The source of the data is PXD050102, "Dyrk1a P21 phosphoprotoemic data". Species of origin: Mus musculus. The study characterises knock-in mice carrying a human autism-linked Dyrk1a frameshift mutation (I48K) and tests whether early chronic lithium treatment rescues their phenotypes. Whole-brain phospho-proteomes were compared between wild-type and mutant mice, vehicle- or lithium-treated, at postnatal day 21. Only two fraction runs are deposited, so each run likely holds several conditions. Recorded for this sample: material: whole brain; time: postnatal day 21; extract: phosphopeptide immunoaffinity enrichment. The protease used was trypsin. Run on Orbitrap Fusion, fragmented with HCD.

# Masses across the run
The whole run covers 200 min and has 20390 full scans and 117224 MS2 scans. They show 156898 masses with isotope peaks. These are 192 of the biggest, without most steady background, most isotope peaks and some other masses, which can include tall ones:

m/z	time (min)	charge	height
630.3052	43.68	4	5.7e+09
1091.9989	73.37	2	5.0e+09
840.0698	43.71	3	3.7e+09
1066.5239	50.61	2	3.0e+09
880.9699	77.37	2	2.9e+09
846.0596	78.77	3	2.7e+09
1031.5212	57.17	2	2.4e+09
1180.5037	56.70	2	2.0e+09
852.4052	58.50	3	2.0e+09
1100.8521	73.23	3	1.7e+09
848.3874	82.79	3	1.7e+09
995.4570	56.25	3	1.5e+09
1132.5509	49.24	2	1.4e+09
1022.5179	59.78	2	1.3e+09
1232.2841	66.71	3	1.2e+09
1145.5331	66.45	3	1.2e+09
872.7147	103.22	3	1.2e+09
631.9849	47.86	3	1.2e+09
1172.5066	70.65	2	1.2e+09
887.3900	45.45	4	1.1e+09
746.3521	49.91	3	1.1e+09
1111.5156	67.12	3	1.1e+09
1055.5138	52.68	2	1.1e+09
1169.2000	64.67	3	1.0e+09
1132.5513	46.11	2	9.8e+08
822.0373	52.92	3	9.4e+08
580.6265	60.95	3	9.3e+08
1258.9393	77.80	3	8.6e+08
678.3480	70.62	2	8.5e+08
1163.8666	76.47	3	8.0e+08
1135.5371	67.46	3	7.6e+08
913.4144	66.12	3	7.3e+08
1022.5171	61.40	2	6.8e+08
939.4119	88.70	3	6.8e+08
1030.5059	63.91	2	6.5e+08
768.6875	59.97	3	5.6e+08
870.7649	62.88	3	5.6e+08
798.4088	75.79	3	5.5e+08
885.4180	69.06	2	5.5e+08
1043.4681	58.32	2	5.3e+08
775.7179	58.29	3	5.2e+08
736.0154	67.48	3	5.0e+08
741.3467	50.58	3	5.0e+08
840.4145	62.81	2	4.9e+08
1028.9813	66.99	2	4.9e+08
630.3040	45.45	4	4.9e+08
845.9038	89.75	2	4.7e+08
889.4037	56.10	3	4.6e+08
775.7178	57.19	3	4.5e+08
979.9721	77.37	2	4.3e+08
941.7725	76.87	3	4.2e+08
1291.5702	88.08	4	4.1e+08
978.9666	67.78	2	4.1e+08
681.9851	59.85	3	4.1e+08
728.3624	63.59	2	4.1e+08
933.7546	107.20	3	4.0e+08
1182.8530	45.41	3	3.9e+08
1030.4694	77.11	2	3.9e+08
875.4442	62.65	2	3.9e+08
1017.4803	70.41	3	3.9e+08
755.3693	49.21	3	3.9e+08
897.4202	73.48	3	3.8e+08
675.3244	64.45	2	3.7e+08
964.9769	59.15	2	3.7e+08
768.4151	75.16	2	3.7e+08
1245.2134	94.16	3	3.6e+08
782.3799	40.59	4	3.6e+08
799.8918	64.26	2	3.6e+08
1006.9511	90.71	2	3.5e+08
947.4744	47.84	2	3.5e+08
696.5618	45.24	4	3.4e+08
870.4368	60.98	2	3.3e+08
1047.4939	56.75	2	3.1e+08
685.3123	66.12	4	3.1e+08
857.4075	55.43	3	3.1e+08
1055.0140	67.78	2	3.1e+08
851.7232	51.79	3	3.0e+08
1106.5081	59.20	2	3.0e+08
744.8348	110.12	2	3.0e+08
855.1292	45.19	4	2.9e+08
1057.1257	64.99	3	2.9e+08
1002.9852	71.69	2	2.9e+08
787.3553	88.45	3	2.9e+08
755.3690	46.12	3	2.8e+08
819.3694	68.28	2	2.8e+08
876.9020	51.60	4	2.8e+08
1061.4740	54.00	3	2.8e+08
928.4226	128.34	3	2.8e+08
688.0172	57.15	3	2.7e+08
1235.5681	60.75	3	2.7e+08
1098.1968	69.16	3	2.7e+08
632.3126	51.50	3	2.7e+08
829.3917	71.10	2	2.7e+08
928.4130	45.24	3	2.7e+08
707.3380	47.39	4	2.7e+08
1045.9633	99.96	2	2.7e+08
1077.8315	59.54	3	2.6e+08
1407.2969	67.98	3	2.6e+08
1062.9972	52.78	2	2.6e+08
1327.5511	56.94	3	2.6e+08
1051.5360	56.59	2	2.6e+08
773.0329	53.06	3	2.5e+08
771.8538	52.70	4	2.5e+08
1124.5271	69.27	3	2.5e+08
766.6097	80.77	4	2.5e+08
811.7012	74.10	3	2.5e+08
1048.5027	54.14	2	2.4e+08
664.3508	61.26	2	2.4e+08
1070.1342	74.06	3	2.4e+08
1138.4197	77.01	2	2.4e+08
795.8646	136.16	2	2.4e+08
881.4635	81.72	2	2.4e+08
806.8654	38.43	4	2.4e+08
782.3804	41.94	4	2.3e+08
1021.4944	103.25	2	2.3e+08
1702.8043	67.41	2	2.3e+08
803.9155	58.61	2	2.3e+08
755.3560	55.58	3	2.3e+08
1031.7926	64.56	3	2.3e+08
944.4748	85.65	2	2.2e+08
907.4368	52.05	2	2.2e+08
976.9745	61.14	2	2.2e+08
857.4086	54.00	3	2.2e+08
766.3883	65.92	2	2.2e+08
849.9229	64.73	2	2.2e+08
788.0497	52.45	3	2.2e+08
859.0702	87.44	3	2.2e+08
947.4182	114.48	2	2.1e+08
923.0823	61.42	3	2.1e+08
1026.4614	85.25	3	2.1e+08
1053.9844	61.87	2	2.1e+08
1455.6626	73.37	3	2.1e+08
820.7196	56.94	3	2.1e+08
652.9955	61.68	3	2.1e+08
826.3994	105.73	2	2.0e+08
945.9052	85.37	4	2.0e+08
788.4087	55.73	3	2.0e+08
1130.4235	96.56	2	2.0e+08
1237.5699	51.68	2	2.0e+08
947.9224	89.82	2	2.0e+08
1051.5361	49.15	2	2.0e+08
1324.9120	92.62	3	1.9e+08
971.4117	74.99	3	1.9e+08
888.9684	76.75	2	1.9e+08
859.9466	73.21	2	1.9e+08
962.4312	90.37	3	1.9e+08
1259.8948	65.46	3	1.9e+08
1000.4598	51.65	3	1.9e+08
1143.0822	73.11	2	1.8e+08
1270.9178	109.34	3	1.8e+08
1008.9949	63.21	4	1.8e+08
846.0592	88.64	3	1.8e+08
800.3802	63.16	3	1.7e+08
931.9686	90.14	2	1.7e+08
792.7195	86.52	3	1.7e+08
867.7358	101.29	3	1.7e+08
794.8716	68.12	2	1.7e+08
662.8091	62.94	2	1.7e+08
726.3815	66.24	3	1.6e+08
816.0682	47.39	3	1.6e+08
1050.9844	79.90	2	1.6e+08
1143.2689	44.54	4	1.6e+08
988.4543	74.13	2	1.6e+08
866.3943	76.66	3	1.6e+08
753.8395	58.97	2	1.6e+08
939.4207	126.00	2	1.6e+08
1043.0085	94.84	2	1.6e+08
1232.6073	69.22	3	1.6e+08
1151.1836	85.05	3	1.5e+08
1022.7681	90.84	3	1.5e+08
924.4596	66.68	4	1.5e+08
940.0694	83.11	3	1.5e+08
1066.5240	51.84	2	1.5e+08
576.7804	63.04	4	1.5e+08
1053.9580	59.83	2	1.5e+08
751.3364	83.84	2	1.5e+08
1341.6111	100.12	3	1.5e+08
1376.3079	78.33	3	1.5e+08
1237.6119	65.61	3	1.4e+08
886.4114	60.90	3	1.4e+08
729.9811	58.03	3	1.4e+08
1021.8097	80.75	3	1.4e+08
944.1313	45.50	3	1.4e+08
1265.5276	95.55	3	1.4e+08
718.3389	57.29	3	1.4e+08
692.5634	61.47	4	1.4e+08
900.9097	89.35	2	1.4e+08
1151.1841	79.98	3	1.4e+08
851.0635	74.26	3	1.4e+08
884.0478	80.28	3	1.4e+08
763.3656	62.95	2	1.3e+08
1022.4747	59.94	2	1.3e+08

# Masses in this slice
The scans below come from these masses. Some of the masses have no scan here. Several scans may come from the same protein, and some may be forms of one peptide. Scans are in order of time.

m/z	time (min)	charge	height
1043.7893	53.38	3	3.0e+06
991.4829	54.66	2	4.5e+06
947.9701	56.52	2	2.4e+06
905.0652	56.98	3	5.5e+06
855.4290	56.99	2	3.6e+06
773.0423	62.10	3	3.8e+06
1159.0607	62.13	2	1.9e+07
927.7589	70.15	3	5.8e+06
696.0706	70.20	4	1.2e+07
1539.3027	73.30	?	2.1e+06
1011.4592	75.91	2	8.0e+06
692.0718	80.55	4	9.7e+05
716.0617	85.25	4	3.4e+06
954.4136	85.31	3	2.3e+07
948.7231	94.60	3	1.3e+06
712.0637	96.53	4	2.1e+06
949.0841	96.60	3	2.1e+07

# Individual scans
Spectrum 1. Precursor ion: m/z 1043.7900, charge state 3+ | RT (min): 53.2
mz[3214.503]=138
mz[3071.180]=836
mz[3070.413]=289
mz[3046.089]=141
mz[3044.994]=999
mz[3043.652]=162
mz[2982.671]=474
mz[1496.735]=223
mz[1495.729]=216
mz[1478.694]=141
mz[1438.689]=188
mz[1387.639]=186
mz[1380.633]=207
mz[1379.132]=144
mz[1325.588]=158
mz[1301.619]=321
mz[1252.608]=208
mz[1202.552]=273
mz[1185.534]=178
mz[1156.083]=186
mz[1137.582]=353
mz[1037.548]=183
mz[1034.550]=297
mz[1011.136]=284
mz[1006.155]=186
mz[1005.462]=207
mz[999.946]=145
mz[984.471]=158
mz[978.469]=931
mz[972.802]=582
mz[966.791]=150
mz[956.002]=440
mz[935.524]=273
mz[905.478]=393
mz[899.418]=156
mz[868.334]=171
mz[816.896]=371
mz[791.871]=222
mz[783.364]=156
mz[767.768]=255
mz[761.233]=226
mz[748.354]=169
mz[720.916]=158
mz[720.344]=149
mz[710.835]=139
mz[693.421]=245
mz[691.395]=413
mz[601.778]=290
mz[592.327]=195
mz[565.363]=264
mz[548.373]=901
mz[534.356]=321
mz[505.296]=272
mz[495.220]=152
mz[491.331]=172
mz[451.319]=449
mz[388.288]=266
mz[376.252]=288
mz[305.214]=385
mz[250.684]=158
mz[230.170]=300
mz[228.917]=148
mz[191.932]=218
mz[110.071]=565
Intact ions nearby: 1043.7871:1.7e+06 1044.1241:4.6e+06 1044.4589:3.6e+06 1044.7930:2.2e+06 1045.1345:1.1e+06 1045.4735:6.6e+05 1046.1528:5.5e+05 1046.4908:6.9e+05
Hits:
* [TMTpro]-AESVS[Phospho]S[Phospho]DEEVHGSVDSDNQQNK[TMTpro] 0.99
Source protein: Zinc fingers and homeoboxes protein 1 (Zhx1, P70121)
Peak identities: 110.071 imm. H, 451.319 y1, 691.395 b4, 305.214 tag ion, 816.896 y12 2+, 1137.582 y7, 376.252 b1, 1011.136 p-H3PO4 3+, 935.524 y5, 505.296 b2, 565.363 y2, 693.421 y3, 1496.735 y11 iso1, 1495.729 y11, 1252.608 y8, 592.327 b3, 495.220 int. EEVH, 1478.694 y11-NH3

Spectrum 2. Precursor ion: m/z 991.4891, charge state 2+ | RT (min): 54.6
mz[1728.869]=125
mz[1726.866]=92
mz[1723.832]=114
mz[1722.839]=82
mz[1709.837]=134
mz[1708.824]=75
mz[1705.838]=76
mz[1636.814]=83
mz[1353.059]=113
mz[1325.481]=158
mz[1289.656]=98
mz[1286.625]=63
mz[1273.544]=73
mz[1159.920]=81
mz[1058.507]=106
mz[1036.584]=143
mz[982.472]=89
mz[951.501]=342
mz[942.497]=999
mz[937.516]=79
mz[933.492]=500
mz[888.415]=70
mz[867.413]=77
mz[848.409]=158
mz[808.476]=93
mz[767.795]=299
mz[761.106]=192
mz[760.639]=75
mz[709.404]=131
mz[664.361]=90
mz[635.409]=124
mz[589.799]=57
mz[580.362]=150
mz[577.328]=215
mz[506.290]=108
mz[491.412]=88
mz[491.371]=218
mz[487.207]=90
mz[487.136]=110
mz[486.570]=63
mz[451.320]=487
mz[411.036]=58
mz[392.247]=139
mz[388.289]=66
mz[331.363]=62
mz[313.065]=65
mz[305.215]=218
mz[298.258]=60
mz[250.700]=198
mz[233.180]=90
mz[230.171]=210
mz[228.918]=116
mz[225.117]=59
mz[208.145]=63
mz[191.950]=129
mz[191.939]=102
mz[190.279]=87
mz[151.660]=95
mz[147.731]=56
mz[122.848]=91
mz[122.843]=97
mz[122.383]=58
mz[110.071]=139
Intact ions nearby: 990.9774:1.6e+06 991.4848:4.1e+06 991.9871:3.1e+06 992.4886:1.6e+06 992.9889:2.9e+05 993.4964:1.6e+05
Hits:
* [TMTpro]-SNASS[Phospho]DVEVEEK[TMTpro] 0.95
Source protein: PC4 and SFRS1-interacting protein (Psip1, Q99JF8)
Peak identities: 942.497 p-H3PO4 2+, 451.320 y1, 305.215 tag ion, 577.328 b3, 848.409 b6-H3PO4, 580.362 y2, 1036.584 y6, 392.247 b1, 709.404 y3, 506.290 b2, 808.476 y4, 664.361 b4, 487.207 int. EVEE, 982.472 p-H2O 2+, 937.516 y5

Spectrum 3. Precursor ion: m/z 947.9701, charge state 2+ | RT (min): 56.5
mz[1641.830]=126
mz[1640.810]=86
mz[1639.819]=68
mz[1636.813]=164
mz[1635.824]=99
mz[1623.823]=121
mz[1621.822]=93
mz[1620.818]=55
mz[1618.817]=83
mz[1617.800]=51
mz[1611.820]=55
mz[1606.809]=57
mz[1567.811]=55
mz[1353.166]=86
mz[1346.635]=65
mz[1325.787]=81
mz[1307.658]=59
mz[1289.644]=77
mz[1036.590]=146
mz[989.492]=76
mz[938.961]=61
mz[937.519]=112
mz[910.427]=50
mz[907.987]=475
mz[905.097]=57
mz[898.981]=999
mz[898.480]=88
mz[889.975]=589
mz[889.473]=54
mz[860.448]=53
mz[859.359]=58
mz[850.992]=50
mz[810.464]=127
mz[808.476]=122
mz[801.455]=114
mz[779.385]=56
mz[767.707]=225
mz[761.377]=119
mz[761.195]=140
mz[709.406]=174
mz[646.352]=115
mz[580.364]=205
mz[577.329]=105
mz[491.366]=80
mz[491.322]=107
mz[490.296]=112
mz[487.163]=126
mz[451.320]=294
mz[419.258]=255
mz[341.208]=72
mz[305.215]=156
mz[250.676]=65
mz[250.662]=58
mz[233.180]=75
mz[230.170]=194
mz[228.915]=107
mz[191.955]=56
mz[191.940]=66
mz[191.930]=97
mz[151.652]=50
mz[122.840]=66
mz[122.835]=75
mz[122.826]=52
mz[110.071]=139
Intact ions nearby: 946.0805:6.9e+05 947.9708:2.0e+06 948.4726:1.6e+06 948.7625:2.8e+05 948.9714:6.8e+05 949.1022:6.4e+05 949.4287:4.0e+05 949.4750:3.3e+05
Compared with scan 2, this peptide measures about 87.04 Da lighter. The peaks in common include scan 2's y1, y2, y3, y4, y5 and y6. Shifted by that mass: that scan's b2 to 419.258 (b1 here), b3 to 490.296 (b2 here), b4 to 577.329 (b3 here).
Hits:
* [TMTpro]-NASS[Phospho]DVEVEEK[TMTpro] 0.95
Source protein: PC4 and SFRS1-interacting protein (Psip1, Q99JF8)
Peak identities: 898.981 p-H3PO4 2+, 451.320 y1, 419.258 b1, 580.364 y2, 709.406 y3, 305.215 tag ion, 1036.590 y6, 808.476 y4, 761.377 b5-H3PO4, 646.352 b4-H3PO4, 937.519 y5, 490.296 b2, 577.329 b3, 989.492 b7-H3PO4, 1346.635 b10-H3PO4, 938.961 p-H2O 2+, 1307.658 y9-H3PO4, 859.359 b5, 860.448 b6-H3PO4

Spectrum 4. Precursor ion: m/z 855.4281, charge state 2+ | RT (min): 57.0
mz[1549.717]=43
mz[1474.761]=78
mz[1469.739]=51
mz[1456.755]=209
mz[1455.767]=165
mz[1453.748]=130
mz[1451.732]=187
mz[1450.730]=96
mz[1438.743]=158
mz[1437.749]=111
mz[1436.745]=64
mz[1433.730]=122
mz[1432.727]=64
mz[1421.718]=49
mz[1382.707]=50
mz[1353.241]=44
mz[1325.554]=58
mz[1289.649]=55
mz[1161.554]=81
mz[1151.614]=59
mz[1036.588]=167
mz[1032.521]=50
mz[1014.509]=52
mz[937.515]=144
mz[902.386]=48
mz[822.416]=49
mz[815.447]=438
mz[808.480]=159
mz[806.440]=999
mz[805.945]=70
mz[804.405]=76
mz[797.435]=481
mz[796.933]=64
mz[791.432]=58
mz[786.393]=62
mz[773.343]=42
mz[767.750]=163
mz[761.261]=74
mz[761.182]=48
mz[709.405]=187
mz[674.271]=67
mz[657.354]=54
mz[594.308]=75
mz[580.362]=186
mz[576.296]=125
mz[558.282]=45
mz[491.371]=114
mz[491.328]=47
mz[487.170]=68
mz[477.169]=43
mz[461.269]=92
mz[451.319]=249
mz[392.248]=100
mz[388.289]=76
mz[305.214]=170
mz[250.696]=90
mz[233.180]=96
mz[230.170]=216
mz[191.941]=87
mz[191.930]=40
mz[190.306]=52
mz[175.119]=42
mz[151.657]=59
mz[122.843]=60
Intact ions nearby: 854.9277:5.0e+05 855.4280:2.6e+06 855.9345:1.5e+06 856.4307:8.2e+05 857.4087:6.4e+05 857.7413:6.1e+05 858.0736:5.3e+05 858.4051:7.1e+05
Against scan 3, the neutral mass is about 185.08 Da lighter. Shared peaks include that scan's y1, y2, y3, y4, y5 and y6. Moved by the same mass: that scan's b3 to 392.248 (b1 here), b5 to 674.271 (b3 here).
Hits:
* [TMTpro]-SS[Phospho]DVEVEEK[TMTpro] 0.98
Source protein: PC4 and SFRS1-interacting protein (Psip1, Q99JF8)
Peak identities: 806.440 p-H3PO4 2+, 451.319 y1, 709.405 y3, 580.362 y2, 305.214 tag ion, 1036.588 y6, 808.480 y4, 937.515 y5, 576.296 b3-H3PO4, 392.248 b1, 461.269 b2-H3PO4, 1161.554 b8-H3PO4, 804.405 b5-H3PO4, 674.271 b3, 1151.614 y7, 1032.521 b7-H3PO4, 902.386 b5, 773.343 b4

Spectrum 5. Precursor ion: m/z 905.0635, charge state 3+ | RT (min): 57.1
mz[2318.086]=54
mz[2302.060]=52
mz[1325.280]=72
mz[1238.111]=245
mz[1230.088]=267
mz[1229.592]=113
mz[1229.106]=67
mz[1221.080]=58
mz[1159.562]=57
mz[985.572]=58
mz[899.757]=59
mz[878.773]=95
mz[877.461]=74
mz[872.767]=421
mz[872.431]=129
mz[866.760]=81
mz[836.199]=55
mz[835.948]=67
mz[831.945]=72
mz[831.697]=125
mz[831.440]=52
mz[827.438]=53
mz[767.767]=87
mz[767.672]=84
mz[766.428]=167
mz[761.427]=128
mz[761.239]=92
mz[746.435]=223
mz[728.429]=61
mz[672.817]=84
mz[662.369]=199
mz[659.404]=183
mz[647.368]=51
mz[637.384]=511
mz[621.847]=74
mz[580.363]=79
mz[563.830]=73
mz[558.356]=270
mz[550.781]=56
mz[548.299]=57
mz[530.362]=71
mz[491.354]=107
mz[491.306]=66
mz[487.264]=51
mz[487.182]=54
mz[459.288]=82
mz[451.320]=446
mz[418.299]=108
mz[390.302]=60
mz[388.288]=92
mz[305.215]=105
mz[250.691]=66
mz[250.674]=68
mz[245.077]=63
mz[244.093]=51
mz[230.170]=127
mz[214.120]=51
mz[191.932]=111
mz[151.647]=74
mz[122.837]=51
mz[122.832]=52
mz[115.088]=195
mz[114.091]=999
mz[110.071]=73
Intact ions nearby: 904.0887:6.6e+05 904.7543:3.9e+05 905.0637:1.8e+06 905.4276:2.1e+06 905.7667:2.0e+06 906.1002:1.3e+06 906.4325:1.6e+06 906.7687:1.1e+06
Hits:
* [TMTpro]-PGVTSTS[Phospho]DSEDEDDQEGEK[TMTpro] 0.50
* [TMTpro]-PGVTST[Phospho]SDSEDEDDQEGEK[TMTpro] 0.20
* [TMTpro]-PGVTSTSDS[Phospho]EDEDDQEGEK[TMTpro] 0.15
These differ only in where the modification sits.
Source protein: PC4 and SFRS1-interacting protein (Psip1, Q99JF8)
Peak identities (first sequence): 637.384 y3, 451.320 y1, 558.356 b3, 746.435 b5, 659.404 b4, 766.428 y4, 305.215 tag ion, 459.288 b2, 580.363 y2, 877.461 y5-NH3, 530.362 a3, 728.429 b5-H2O

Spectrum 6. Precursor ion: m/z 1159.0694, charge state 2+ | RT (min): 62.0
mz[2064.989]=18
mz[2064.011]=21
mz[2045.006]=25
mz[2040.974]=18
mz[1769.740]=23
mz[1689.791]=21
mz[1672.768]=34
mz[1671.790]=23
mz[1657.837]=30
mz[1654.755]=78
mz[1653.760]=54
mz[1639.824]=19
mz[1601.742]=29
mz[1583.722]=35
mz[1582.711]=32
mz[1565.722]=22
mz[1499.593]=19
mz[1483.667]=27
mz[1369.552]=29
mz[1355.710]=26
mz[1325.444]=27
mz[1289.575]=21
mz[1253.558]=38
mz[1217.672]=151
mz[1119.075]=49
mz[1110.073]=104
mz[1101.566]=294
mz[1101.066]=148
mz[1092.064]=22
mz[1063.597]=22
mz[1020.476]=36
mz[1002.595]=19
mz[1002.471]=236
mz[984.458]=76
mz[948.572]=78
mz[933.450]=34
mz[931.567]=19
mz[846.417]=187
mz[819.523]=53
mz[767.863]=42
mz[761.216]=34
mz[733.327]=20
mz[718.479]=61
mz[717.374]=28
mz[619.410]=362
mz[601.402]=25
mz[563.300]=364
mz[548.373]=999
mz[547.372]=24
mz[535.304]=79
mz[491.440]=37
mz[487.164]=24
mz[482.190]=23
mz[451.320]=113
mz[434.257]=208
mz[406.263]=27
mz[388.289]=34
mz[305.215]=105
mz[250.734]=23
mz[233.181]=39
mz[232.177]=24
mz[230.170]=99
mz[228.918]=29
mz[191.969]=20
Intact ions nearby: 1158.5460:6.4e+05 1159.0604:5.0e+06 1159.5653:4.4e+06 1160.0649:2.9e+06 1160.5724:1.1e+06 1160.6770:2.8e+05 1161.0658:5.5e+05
Hits:
* [TMTpro]-EEPGESS[Phospho]PGDETVAPK[TMTpro] 0.90
Source protein: Zinc fingers and homeoboxes protein 1 (Zhx1, P70121)
Peak identities: 548.373 y2, 563.300 b2, 619.410 y3, 1002.471 b7-H3PO4, 434.257 b1, 846.417 b5, 1217.672 y9, 451.320 y1, 305.215 tag ion, 1110.073 p-H3PO4 2+, 535.304 a2, 948.572 y6, 718.479 y4, 819.523 y5, 1583.722 y12-NH3, 933.450 b6, 1369.552 b10, 717.374 b4, 406.263 a1, 601.402 y3-H2O, 1769.740 b14, 1063.597 y7

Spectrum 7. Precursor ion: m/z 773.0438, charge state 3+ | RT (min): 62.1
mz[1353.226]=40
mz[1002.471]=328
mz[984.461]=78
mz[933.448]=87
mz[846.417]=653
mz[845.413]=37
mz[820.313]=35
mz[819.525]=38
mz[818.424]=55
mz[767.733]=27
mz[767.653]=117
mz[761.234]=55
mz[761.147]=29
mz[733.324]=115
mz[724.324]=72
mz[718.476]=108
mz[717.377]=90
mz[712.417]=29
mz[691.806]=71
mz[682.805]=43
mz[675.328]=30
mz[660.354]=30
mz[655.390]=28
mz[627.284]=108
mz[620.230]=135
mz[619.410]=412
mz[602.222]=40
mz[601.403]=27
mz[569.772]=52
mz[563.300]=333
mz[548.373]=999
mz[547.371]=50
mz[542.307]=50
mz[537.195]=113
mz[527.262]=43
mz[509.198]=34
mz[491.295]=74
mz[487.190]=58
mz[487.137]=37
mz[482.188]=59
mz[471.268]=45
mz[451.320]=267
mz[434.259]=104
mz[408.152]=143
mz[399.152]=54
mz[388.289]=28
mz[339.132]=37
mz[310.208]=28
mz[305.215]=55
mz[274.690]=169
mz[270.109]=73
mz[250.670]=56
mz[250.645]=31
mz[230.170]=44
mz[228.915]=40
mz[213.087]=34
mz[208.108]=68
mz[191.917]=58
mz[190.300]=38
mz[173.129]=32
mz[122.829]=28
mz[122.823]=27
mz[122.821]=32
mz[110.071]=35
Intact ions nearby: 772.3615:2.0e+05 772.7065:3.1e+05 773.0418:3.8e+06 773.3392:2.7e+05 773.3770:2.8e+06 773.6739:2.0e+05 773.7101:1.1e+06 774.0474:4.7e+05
Same neutral mass as scan 6, in a different charge state and at about the same time. Recurring here: that scan's b4, b5, b6, y1, y2, y3, y4 and y5.
Hits:
* [TMTpro]-EEPGESS[Phospho]PGDETVAPK[TMTpro] 0.98
Source protein: Zinc fingers and homeoboxes protein 1 (Zhx1, P70121)
Peak identities: 548.373 y2, 846.417 b5, 619.410 y3, 563.300 b2, 1002.471 b7-H3PO4, 451.320 y1, 274.690 y2 2+, 718.476 y4, 434.259 b1, 717.377 b4, 933.448 b6, 270.109 int. PGD, 818.424 a5, 305.215 tag ion, 399.152 int. PGDE, 819.525 y5, 660.354 b3, 310.208 y3 2+, 601.403 y3-H2O

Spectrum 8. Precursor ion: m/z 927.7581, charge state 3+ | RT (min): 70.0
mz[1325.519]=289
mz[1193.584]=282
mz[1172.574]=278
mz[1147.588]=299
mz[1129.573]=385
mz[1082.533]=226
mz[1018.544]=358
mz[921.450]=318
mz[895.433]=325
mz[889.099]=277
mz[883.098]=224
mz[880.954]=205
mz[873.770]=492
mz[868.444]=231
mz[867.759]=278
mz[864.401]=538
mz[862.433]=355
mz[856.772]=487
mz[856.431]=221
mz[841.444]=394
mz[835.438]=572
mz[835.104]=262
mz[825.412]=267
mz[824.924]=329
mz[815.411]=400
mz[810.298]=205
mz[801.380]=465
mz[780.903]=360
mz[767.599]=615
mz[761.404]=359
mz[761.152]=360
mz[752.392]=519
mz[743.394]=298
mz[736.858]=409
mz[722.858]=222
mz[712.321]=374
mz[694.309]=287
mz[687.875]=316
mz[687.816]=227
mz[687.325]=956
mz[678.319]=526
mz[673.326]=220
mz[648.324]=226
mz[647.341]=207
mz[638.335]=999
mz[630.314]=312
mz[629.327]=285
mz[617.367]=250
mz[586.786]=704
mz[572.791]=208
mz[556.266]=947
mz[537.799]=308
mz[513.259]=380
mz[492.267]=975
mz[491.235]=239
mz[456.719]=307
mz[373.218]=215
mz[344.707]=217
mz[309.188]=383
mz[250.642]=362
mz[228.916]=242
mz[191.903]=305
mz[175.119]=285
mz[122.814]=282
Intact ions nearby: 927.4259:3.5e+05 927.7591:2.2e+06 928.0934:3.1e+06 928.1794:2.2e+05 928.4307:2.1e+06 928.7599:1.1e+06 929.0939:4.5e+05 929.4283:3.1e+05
Hits:
* [TMTpro]-RSS[Phospho]AGSLESNVEGSIISS[Phospho]PHM[Oxidation]R 0.80
* [TMTpro]-RS[Phospho]SAGSLESNVEGSIISS[Phospho]PHM[Oxidation]R 0.15
These differ only in where the modification sits.
Source protein: IQ motif and Sec7 domain 1 (Iqsec1, E9PUA3)
Peak identities (first sequence): 638.335 b10-H3PO4 2+, 492.267 y4-CH4SO, 687.325 b10 2+, 556.266 y4, 586.786 b8 2+, 864.401 b14-H2O 2+, 678.319 b10-H2O 2+, 752.392 b12-H3PO4 2+, 801.380 b12 2+, 736.858 b11 2+, 309.188 b3-H3PO4 2+, 513.259 b7-H2O 2+, 712.321 y6-H3PO4, 780.903 b13-H3PO4 2+, 687.875 b11-H3PO4 2+, 537.799 b8-H3PO4 2+, 456.719 b6-H2O 2+, 175.119 y1, 1172.574 b8, 825.412 y7-H3PO4, 617.367 b3-H3PO4, 1082.533 y10-H3PO4, 344.707 b4-H3PO4 2+, 373.218 b5-H3PO4 2+, 810.298 y6, 880.954 b15-H3PO4 2+

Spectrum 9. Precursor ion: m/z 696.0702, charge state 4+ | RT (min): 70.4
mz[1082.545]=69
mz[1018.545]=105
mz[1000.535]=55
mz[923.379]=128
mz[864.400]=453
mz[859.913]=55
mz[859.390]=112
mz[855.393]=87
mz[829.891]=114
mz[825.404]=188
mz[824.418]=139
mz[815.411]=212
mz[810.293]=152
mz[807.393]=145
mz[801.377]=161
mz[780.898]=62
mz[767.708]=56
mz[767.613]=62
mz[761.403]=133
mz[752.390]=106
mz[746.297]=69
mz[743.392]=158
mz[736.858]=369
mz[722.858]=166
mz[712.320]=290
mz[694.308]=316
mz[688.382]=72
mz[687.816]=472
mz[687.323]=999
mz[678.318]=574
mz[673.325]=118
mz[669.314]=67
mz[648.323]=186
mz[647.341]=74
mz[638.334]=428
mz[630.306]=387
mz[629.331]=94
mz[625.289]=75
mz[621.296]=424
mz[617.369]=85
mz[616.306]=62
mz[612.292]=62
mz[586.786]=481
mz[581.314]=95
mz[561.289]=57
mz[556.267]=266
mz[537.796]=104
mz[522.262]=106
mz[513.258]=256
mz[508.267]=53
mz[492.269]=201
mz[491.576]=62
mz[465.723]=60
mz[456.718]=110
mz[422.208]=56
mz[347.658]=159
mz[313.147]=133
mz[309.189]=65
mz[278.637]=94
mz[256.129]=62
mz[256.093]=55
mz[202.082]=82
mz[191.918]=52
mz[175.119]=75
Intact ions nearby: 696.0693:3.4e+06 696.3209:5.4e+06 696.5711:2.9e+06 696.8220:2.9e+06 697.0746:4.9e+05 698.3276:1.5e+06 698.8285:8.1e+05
Hits:
* [TMTpro]-RSS[Phospho]AGSLESNVEGSIISS[Phospho]PHM[Oxidation]R 0.55
* [TMTpro]-RS[Phospho]SAGSLESNVEGSIISS[Phospho]PHM[Oxidation]R 0.45
These differ only in where the modification sits.
Source protein: IQ motif and Sec7 domain 1 (Iqsec1, E9PUA3)
Peak identities (first sequence): 687.323 b10 2+, 678.318 b10-H2O 2+, 586.786 b8 2+, 864.400 b14-H2O 2+, 638.334 b10-H3PO4 2+, 621.296 b9-H2O 2+, 630.306 b9 2+, 736.858 b11 2+, 712.320 y6-H3PO4, 556.267 y4, 513.258 b7-H2O 2+, 492.269 y4-CH4SO, 801.377 b12 2+, 810.293 y6, 824.418 b14-H3PO4 2+, 313.147 y5-H3PO4 2+, 923.379 y7, 829.891 b13 2+, 456.718 b6-H2O 2+, 752.390 b12-H3PO4 2+, 522.262 b7 2+, 537.796 b8-H3PO4 2+, 581.314 b9-H3PO4 2+, 278.637 y4 2+, 617.369 b3-H3PO4, 202.082 int. SN, 175.119 y1, 625.289 y5-H3PO4, 1082.545 y10-H3PO4, 746.297 y6-CH4SO, 309.189 b3-H3PO4 2+, 780.898 b13-H3PO4 2+, 465.723 b6 2+, 422.208 b5 2+

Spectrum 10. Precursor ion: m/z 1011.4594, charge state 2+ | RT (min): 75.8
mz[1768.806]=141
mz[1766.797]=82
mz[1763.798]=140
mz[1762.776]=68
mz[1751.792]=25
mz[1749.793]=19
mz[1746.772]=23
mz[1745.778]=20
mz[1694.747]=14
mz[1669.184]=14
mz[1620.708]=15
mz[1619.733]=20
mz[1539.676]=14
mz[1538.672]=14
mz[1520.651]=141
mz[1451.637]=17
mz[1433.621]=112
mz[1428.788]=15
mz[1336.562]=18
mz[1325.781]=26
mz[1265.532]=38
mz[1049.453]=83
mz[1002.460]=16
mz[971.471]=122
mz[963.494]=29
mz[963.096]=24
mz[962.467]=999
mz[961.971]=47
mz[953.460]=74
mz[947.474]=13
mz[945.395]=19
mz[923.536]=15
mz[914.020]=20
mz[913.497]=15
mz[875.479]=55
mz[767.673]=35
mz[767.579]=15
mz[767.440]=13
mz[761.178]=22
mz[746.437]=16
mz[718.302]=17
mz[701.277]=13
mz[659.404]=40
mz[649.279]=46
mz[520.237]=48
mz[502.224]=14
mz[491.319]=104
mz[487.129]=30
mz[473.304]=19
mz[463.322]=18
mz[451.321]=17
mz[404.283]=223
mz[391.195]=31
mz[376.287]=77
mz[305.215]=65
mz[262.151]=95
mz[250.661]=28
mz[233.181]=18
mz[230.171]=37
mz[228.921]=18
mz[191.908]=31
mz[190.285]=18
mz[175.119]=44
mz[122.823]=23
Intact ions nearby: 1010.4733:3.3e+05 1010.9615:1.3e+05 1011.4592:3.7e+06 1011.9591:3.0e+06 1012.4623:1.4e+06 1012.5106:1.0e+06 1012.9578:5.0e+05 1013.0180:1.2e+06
Hits:
* [TMTpro]-VSPASESPFS[Phospho]EEESR 0.60
* [TMTpro]-VSPASES[Phospho]PFSEEESR 0.40
These differ only in where the modification sits.
Source protein: Syntabulin (Sybu, Q8BHS8)
Peak identities (first sequence): 962.467 p-H3PO4 2+, 404.283 b1, 1520.651 y14-H3PO4, 1433.621 y13-H3PO4, 491.319 b2, 262.151 y2, 1049.453 y9-H3PO4, 376.287 a1, 305.215 tag ion, 875.479 b6, 520.237 y4, 649.279 y5, 175.119 y1, 659.404 b4, 1265.532 y11-H3PO4, 391.195 y3, 473.304 b2-H2O, 463.322 a2, 1336.562 y12-H3PO4, 718.302 y6-H3PO4, 746.437 b5, 502.224 y4-H2O

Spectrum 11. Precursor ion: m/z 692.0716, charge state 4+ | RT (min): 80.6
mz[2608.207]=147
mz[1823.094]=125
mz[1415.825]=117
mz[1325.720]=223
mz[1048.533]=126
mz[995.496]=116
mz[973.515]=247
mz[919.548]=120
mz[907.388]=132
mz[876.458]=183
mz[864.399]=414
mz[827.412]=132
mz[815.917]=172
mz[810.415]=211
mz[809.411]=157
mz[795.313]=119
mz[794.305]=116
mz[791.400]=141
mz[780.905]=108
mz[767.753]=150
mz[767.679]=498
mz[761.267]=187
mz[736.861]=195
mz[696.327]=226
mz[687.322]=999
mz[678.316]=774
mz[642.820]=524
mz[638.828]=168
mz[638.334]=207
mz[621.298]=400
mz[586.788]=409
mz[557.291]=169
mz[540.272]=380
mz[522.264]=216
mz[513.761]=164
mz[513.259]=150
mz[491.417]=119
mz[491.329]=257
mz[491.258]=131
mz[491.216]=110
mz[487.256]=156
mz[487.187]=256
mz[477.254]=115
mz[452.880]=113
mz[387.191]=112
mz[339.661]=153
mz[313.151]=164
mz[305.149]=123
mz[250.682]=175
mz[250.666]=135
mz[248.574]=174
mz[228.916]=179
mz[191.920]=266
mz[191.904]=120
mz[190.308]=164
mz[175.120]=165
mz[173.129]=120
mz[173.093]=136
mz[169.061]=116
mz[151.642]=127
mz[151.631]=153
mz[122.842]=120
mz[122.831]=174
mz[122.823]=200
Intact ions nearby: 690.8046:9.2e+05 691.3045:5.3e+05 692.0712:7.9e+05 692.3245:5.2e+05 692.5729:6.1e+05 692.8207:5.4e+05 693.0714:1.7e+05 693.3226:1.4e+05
Hits:
* [TMTpro]-RS[Phospho]SAGSLESNVEGSIISS[Phospho]PHMR 0.30
* [TMTpro]-RSSAGS[Phospho]LESNVEGSIISS[Phospho]PHMR 0.30
* [TMTpro]-RSS[Phospho]AGSLESNVEGSIISS[Phospho]PHMR 0.25
* none of these 0.15
These differ only in where the modification sits.
Source protein: IQ motif and Sec7 domain 1 (Iqsec1, E9PUA3)
Peak identities (first sequence): 687.322 b10 2+, 678.316 b10-H2O 2+, 864.399 b21 3+, 586.788 b8 2+, 621.298 b9-H2O 2+, 540.272 y4, 696.327 y6-H3PO4, 522.264 b7 2+, 638.334 b10-H3PO4 2+, 736.861 b11 2+, 175.120 y1, 513.761 b7-H2O 2+ iso1, 809.411 y7-H3PO4, 513.259 b7-H2O 2+, 907.388 y7, 305.149 y5-H3PO4 2+, 795.313 y6 iso1, 794.305 y6, 387.191 int. GSLE, 780.905 b13-H3PO4 2+

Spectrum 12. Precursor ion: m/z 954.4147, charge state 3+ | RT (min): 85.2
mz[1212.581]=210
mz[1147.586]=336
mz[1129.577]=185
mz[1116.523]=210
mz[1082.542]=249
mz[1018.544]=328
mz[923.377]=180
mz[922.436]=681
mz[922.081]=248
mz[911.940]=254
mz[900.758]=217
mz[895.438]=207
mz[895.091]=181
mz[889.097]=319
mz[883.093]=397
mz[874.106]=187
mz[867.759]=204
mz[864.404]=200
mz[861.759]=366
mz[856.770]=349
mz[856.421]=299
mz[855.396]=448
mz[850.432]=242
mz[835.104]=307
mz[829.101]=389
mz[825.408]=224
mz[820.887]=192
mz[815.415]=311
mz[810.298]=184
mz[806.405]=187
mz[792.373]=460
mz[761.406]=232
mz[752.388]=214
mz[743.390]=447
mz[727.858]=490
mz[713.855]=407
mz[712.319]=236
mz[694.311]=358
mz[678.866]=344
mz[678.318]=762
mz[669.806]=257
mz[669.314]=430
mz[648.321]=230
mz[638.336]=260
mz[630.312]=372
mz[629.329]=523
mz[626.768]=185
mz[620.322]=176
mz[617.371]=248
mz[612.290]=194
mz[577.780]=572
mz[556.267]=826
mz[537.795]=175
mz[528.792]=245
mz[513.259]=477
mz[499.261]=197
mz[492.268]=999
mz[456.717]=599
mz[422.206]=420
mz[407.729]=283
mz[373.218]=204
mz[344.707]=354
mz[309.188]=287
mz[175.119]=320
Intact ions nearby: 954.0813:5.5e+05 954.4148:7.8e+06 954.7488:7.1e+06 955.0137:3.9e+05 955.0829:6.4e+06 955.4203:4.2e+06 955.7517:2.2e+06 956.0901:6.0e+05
Hits: none found

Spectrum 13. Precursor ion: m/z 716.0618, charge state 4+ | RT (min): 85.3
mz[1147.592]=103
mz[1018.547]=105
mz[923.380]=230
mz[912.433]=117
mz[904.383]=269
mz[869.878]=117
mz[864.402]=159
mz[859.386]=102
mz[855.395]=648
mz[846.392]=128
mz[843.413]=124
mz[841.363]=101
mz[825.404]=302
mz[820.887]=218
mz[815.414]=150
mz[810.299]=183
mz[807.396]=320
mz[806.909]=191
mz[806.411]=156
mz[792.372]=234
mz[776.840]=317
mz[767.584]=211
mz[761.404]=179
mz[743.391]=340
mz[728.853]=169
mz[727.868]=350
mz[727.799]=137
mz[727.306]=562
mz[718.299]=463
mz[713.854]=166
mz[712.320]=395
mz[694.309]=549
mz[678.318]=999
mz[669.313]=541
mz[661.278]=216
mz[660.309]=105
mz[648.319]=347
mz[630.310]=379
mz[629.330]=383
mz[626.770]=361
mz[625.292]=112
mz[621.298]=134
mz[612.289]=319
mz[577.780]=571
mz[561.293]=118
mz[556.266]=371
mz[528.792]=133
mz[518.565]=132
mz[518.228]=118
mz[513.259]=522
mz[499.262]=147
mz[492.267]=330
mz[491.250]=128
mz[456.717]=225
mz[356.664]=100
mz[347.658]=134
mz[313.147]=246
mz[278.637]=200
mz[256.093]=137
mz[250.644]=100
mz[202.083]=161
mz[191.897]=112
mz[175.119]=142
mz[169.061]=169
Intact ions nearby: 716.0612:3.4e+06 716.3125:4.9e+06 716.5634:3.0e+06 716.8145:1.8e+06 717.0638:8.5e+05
Hits:
* [TMTpro]-RSS[Phospho]AGS[Phospho]LESNVEGSIISS[Phospho]PHM[Oxidation]R 0.45
* [TMTpro]-RS[Phospho]SAGS[Phospho]LESNVEGSIISS[Phospho]PHM[Oxidation]R 0.40
* [TMTpro]-RS[Phospho]S[Phospho]AGSLESNVEGSIISS[Phospho]PHM[Oxidation]R 0.15
These differ only in where the modification sits.
Source protein: IQ motif and Sec7 domain 1 (Iqsec1, E9PUA3)
Peak identities (first sequence): 678.318 b10-H3PO4 2+, 577.780 b8-H3PO4 2+, 727.306 b10 2+, 513.259 b7-H3PO4 2+, 718.299 b10-H2O 2+, 712.320 y6-H3PO4, 556.266 y4, 626.770 b8 2+, 492.267 y4-CH4SO, 776.840 b11 2+, 904.383 b14-H2O 2+, 313.147 y5-H3PO4 2+, 792.372 b12-H3PO4 2+, 923.380 y7, 456.717 b6-H3PO4 2+, 820.887 b13-H3PO4 2+, 661.278 b9-H2O 2+, 278.637 y4 2+, 810.299 y6, 202.083 int. SN, 864.402 b14-H3PO4 2+, 815.414 a5, 175.119 y1, 621.298 b9-H3PO4 2+, 843.413 b5, 912.433 b6-H3PO4, 869.878 b13 2+, 625.292 y5-H3PO4, 859.386 y7-CH4SO, 841.363 b12 2+, 356.664 y6-H3PO4 2+

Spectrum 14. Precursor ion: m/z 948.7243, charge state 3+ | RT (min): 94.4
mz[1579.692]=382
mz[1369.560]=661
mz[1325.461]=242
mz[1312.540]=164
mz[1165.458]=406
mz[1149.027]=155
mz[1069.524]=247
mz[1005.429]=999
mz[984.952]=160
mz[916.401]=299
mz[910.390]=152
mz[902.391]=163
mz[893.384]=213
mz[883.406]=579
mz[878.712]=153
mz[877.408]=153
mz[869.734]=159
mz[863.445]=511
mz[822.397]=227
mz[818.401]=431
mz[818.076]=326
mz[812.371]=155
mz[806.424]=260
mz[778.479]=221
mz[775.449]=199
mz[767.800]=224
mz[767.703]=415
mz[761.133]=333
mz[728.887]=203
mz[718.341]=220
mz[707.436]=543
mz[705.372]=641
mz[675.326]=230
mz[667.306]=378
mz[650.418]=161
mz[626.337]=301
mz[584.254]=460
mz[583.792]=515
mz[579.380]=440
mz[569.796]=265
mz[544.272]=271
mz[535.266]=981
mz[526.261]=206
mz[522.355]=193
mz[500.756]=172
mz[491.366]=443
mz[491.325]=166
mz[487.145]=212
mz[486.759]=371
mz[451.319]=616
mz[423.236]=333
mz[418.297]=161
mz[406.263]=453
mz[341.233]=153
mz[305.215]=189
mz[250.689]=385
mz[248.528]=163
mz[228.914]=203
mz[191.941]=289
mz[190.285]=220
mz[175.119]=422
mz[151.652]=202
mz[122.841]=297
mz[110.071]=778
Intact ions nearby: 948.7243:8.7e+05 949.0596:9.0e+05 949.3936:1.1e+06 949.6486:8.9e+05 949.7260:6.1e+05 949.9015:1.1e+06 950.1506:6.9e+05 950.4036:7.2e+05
Hits:
* [TMTpro]-TPSDTGHS[Phospho]PIGFC[Carbamidomethyl]PGS[Phospho]DEDFTR 0.99
Source protein: Syntabulin (Sybu, Q8BHS8)
Peak identities: 1005.429 y9-H3PO4, 535.266 b8-H3PO4 2+, 110.071 imm. H, 1369.560 y12-H3PO4, 705.372 b4, 583.792 b9-H3PO4 2+, 863.445 b6, 584.254 b8 2+, 406.263 b1, 175.119 y1, 1165.458 y10-H3PO4, 1579.692 y14-H3PO4, 667.306 y5, 423.236 y3, 806.424 b5, 1069.524 b8-H3PO4, 822.397 b13-H3PO4 2+, 305.215 tag ion, 500.756 b7 2+, 1312.540 y11-H3PO4

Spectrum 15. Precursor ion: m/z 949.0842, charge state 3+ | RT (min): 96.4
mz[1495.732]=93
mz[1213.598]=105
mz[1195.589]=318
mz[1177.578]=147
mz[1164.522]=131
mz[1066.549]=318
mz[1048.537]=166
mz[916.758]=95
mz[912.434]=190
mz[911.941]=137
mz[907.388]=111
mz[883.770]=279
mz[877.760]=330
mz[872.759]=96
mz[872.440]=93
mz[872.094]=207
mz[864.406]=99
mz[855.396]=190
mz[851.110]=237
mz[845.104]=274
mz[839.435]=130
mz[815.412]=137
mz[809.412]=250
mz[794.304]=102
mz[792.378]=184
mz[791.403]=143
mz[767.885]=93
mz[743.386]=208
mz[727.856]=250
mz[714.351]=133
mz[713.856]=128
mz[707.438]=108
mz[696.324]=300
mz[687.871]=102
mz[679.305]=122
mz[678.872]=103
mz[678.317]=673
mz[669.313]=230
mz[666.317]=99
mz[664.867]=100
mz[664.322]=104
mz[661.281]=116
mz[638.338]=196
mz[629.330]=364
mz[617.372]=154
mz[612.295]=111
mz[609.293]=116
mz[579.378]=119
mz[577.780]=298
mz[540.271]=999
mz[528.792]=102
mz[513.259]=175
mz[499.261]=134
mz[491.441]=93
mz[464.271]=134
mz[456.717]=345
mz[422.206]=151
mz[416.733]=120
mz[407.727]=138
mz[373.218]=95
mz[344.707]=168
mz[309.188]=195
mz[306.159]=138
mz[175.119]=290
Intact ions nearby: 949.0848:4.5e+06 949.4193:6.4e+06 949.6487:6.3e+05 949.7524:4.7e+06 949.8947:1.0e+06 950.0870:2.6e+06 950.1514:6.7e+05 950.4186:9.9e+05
Hits:
* [TMTpro]-RSS[Phospho]AGS[Phospho]LESNVEGSIISS[Phospho]PHMR 0.75
* [TMTpro]-RS[Phospho]SAGS[Phospho]LESNVEGSIISS[Phospho]PHMR 0.25
These differ only in where the modification sits.
Source protein: IQ motif and Sec7 domain 1 (Iqsec1, E9PUA3)
Peak identities (first sequence): 540.271 y4, 678.317 b10-H3PO4 2+, 456.717 b6-H3PO4 2+, 1066.549 y10-H3PO4, 1195.589 y11-H3PO4, 696.324 y6-H3PO4, 577.780 b8-H3PO4 2+, 175.119 y1, 809.412 y7-H3PO4, 727.856 b11-H3PO4 2+, 309.188 b3-H3PO4 2+, 912.434 b6-H3PO4, 792.378 b12-H3PO4 2+, 513.259 b7-H3PO4 2+, 344.707 b4-H3PO4 2+, 617.372 b3-H3PO4, 422.206 b5 2+, 306.159 y2, 1164.522 y10, 609.293 y5-H3PO4, 661.281 b9-H2O 2+, 907.388 y7, 794.304 y6, 864.406 b14-H3PO4 2+, 373.218 b5-H3PO4 2+, 1495.732 y14-H3PO4

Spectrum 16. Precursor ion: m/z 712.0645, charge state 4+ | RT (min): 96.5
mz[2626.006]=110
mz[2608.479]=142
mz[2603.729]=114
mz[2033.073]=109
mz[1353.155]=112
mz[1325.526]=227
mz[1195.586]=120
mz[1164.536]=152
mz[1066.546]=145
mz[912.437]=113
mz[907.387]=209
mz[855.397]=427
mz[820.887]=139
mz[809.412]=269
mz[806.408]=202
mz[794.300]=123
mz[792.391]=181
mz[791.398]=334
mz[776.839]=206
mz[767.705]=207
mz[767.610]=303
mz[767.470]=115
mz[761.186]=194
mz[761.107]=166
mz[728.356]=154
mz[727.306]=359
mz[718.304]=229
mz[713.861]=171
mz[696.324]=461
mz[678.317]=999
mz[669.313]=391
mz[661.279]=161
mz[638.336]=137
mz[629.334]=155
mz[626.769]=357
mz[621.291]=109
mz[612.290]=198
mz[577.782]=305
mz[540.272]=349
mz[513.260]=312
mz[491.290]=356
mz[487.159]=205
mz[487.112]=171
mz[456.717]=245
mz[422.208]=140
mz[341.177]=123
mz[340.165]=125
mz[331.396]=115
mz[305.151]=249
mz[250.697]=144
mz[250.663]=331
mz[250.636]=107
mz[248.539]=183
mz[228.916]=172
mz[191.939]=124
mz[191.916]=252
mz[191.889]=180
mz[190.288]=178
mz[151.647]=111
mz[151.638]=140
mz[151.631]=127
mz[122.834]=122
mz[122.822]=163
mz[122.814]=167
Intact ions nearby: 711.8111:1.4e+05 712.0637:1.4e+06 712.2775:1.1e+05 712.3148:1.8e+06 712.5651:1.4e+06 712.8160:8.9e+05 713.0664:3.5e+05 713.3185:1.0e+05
Hits:
* [TMTpro]-RS[Phospho]SAGS[Phospho]LESNVEGSIISS[Phospho]PHMR 0.50
* [TMTpro]-RSS[Phospho]AGS[Phospho]LESNVEGSIISS[Phospho]PHMR 0.45
These differ only in where the modification sits.
Source protein: IQ motif and Sec7 domain 1 (Iqsec1, E9PUA3)
Peak identities (first sequence): 678.317 b10-H3PO4 2+, 696.324 y6-H3PO4, 727.306 b10 2+, 626.769 b8 2+, 540.272 y4, 513.260 b7-H3PO4 2+, 577.782 b8-H3PO4 2+, 809.412 y7-H3PO4, 305.151 y5-H3PO4 2+, 456.717 b6-H3PO4 2+, 718.304 b10-H2O 2+, 907.387 y7, 776.839 b11 2+, 661.279 b9-H2O 2+, 1164.536 y10, 1066.546 y10-H3PO4, 422.208 b5 2+, 820.887 b13-H3PO4 2+, 794.300 y6, 1195.586 y11-H3PO4, 912.437 b6-H3PO4, 621.291 b9-H3PO4 2+

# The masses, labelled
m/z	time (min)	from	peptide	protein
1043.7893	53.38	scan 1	[TMTpro]-AESVS[Phospho]S[Phospho]DEEVHGSVDSDNQQNK[TMTpro]	Zhx1
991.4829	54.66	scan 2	[TMTpro]-SNASS[Phospho]DVEVEEK[TMTpro]	Psip1
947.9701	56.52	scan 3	[TMTpro]-NASS[Phospho]DVEVEEK[TMTpro]	Psip1
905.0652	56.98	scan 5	[TMTpro]-PGVTSTS[Phospho]DSEDEDDQEGEK[TMTpro] (site uncertain)	Psip1
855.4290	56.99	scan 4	[TMTpro]-SS[Phospho]DVEVEEK[TMTpro]	Psip1
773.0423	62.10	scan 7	[TMTpro]-EEPGESS[Phospho]PGDETVAPK[TMTpro]	Zhx1
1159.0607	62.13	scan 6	[TMTpro]-EEPGESS[Phospho]PGDETVAPK[TMTpro]	Zhx1
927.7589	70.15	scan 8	[TMTpro]-RSS[Phospho]AGSLESNVEGSIISS[Phospho]PHM[Oxidation]R (site uncertain)	Iqsec1
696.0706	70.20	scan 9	[TMTpro]-RSS[Phospho]AGSLESNVEGSIISS[Phospho]PHM[Oxidation]R (site uncertain)	Iqsec1
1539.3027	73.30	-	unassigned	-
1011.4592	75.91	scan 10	[TMTpro]-VSPASESPFS[Phospho]EEESR (site uncertain)	Sybu
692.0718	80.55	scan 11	[TMTpro]-RS[Phospho]SAGSLESNVEGSIISS[Phospho]PHMR (site uncertain)	Iqsec1
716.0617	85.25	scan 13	[TMTpro]-RSS[Phospho]AGS[Phospho]LESNVEGSIISS[Phospho]PHM[Oxidation]R (site uncertain)	Iqsec1
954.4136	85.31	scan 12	unassigned	-
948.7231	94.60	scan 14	[TMTpro]-TPSDTGHS[Phospho]PIGFC[Carbamidomethyl]PGS[Phospho]DEDFTR	Sybu
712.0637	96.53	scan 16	[TMTpro]-RS[Phospho]SAGS[Phospho]LESNVEGSIISS[Phospho]PHMR (site uncertain)	Iqsec1
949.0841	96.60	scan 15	[TMTpro]-RSS[Phospho]AGS[Phospho]LESNVEGSIISS[Phospho]PHMR (site uncertain)	Iqsec1

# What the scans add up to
- Scans 1, 6 and 7: 2 peptides of Zinc fingers and homeoboxes protein 1 (Zhx1, P70121). These scans cover residues 43-64 and 642-657 of its 873 residues.
- Scans 2, 3, 4 and 5: 4 peptides of PC4 and SFRS1-interacting protein (Psip1, Q99JF8). These scans cover residues 102-113 and 266-284 of its 528 residues.
- Scans 10 and 14: 2 peptides of Syntabulin (Sybu, Q8BHS8). These scans cover residues 45-59 and 96-117 of its 665 residues.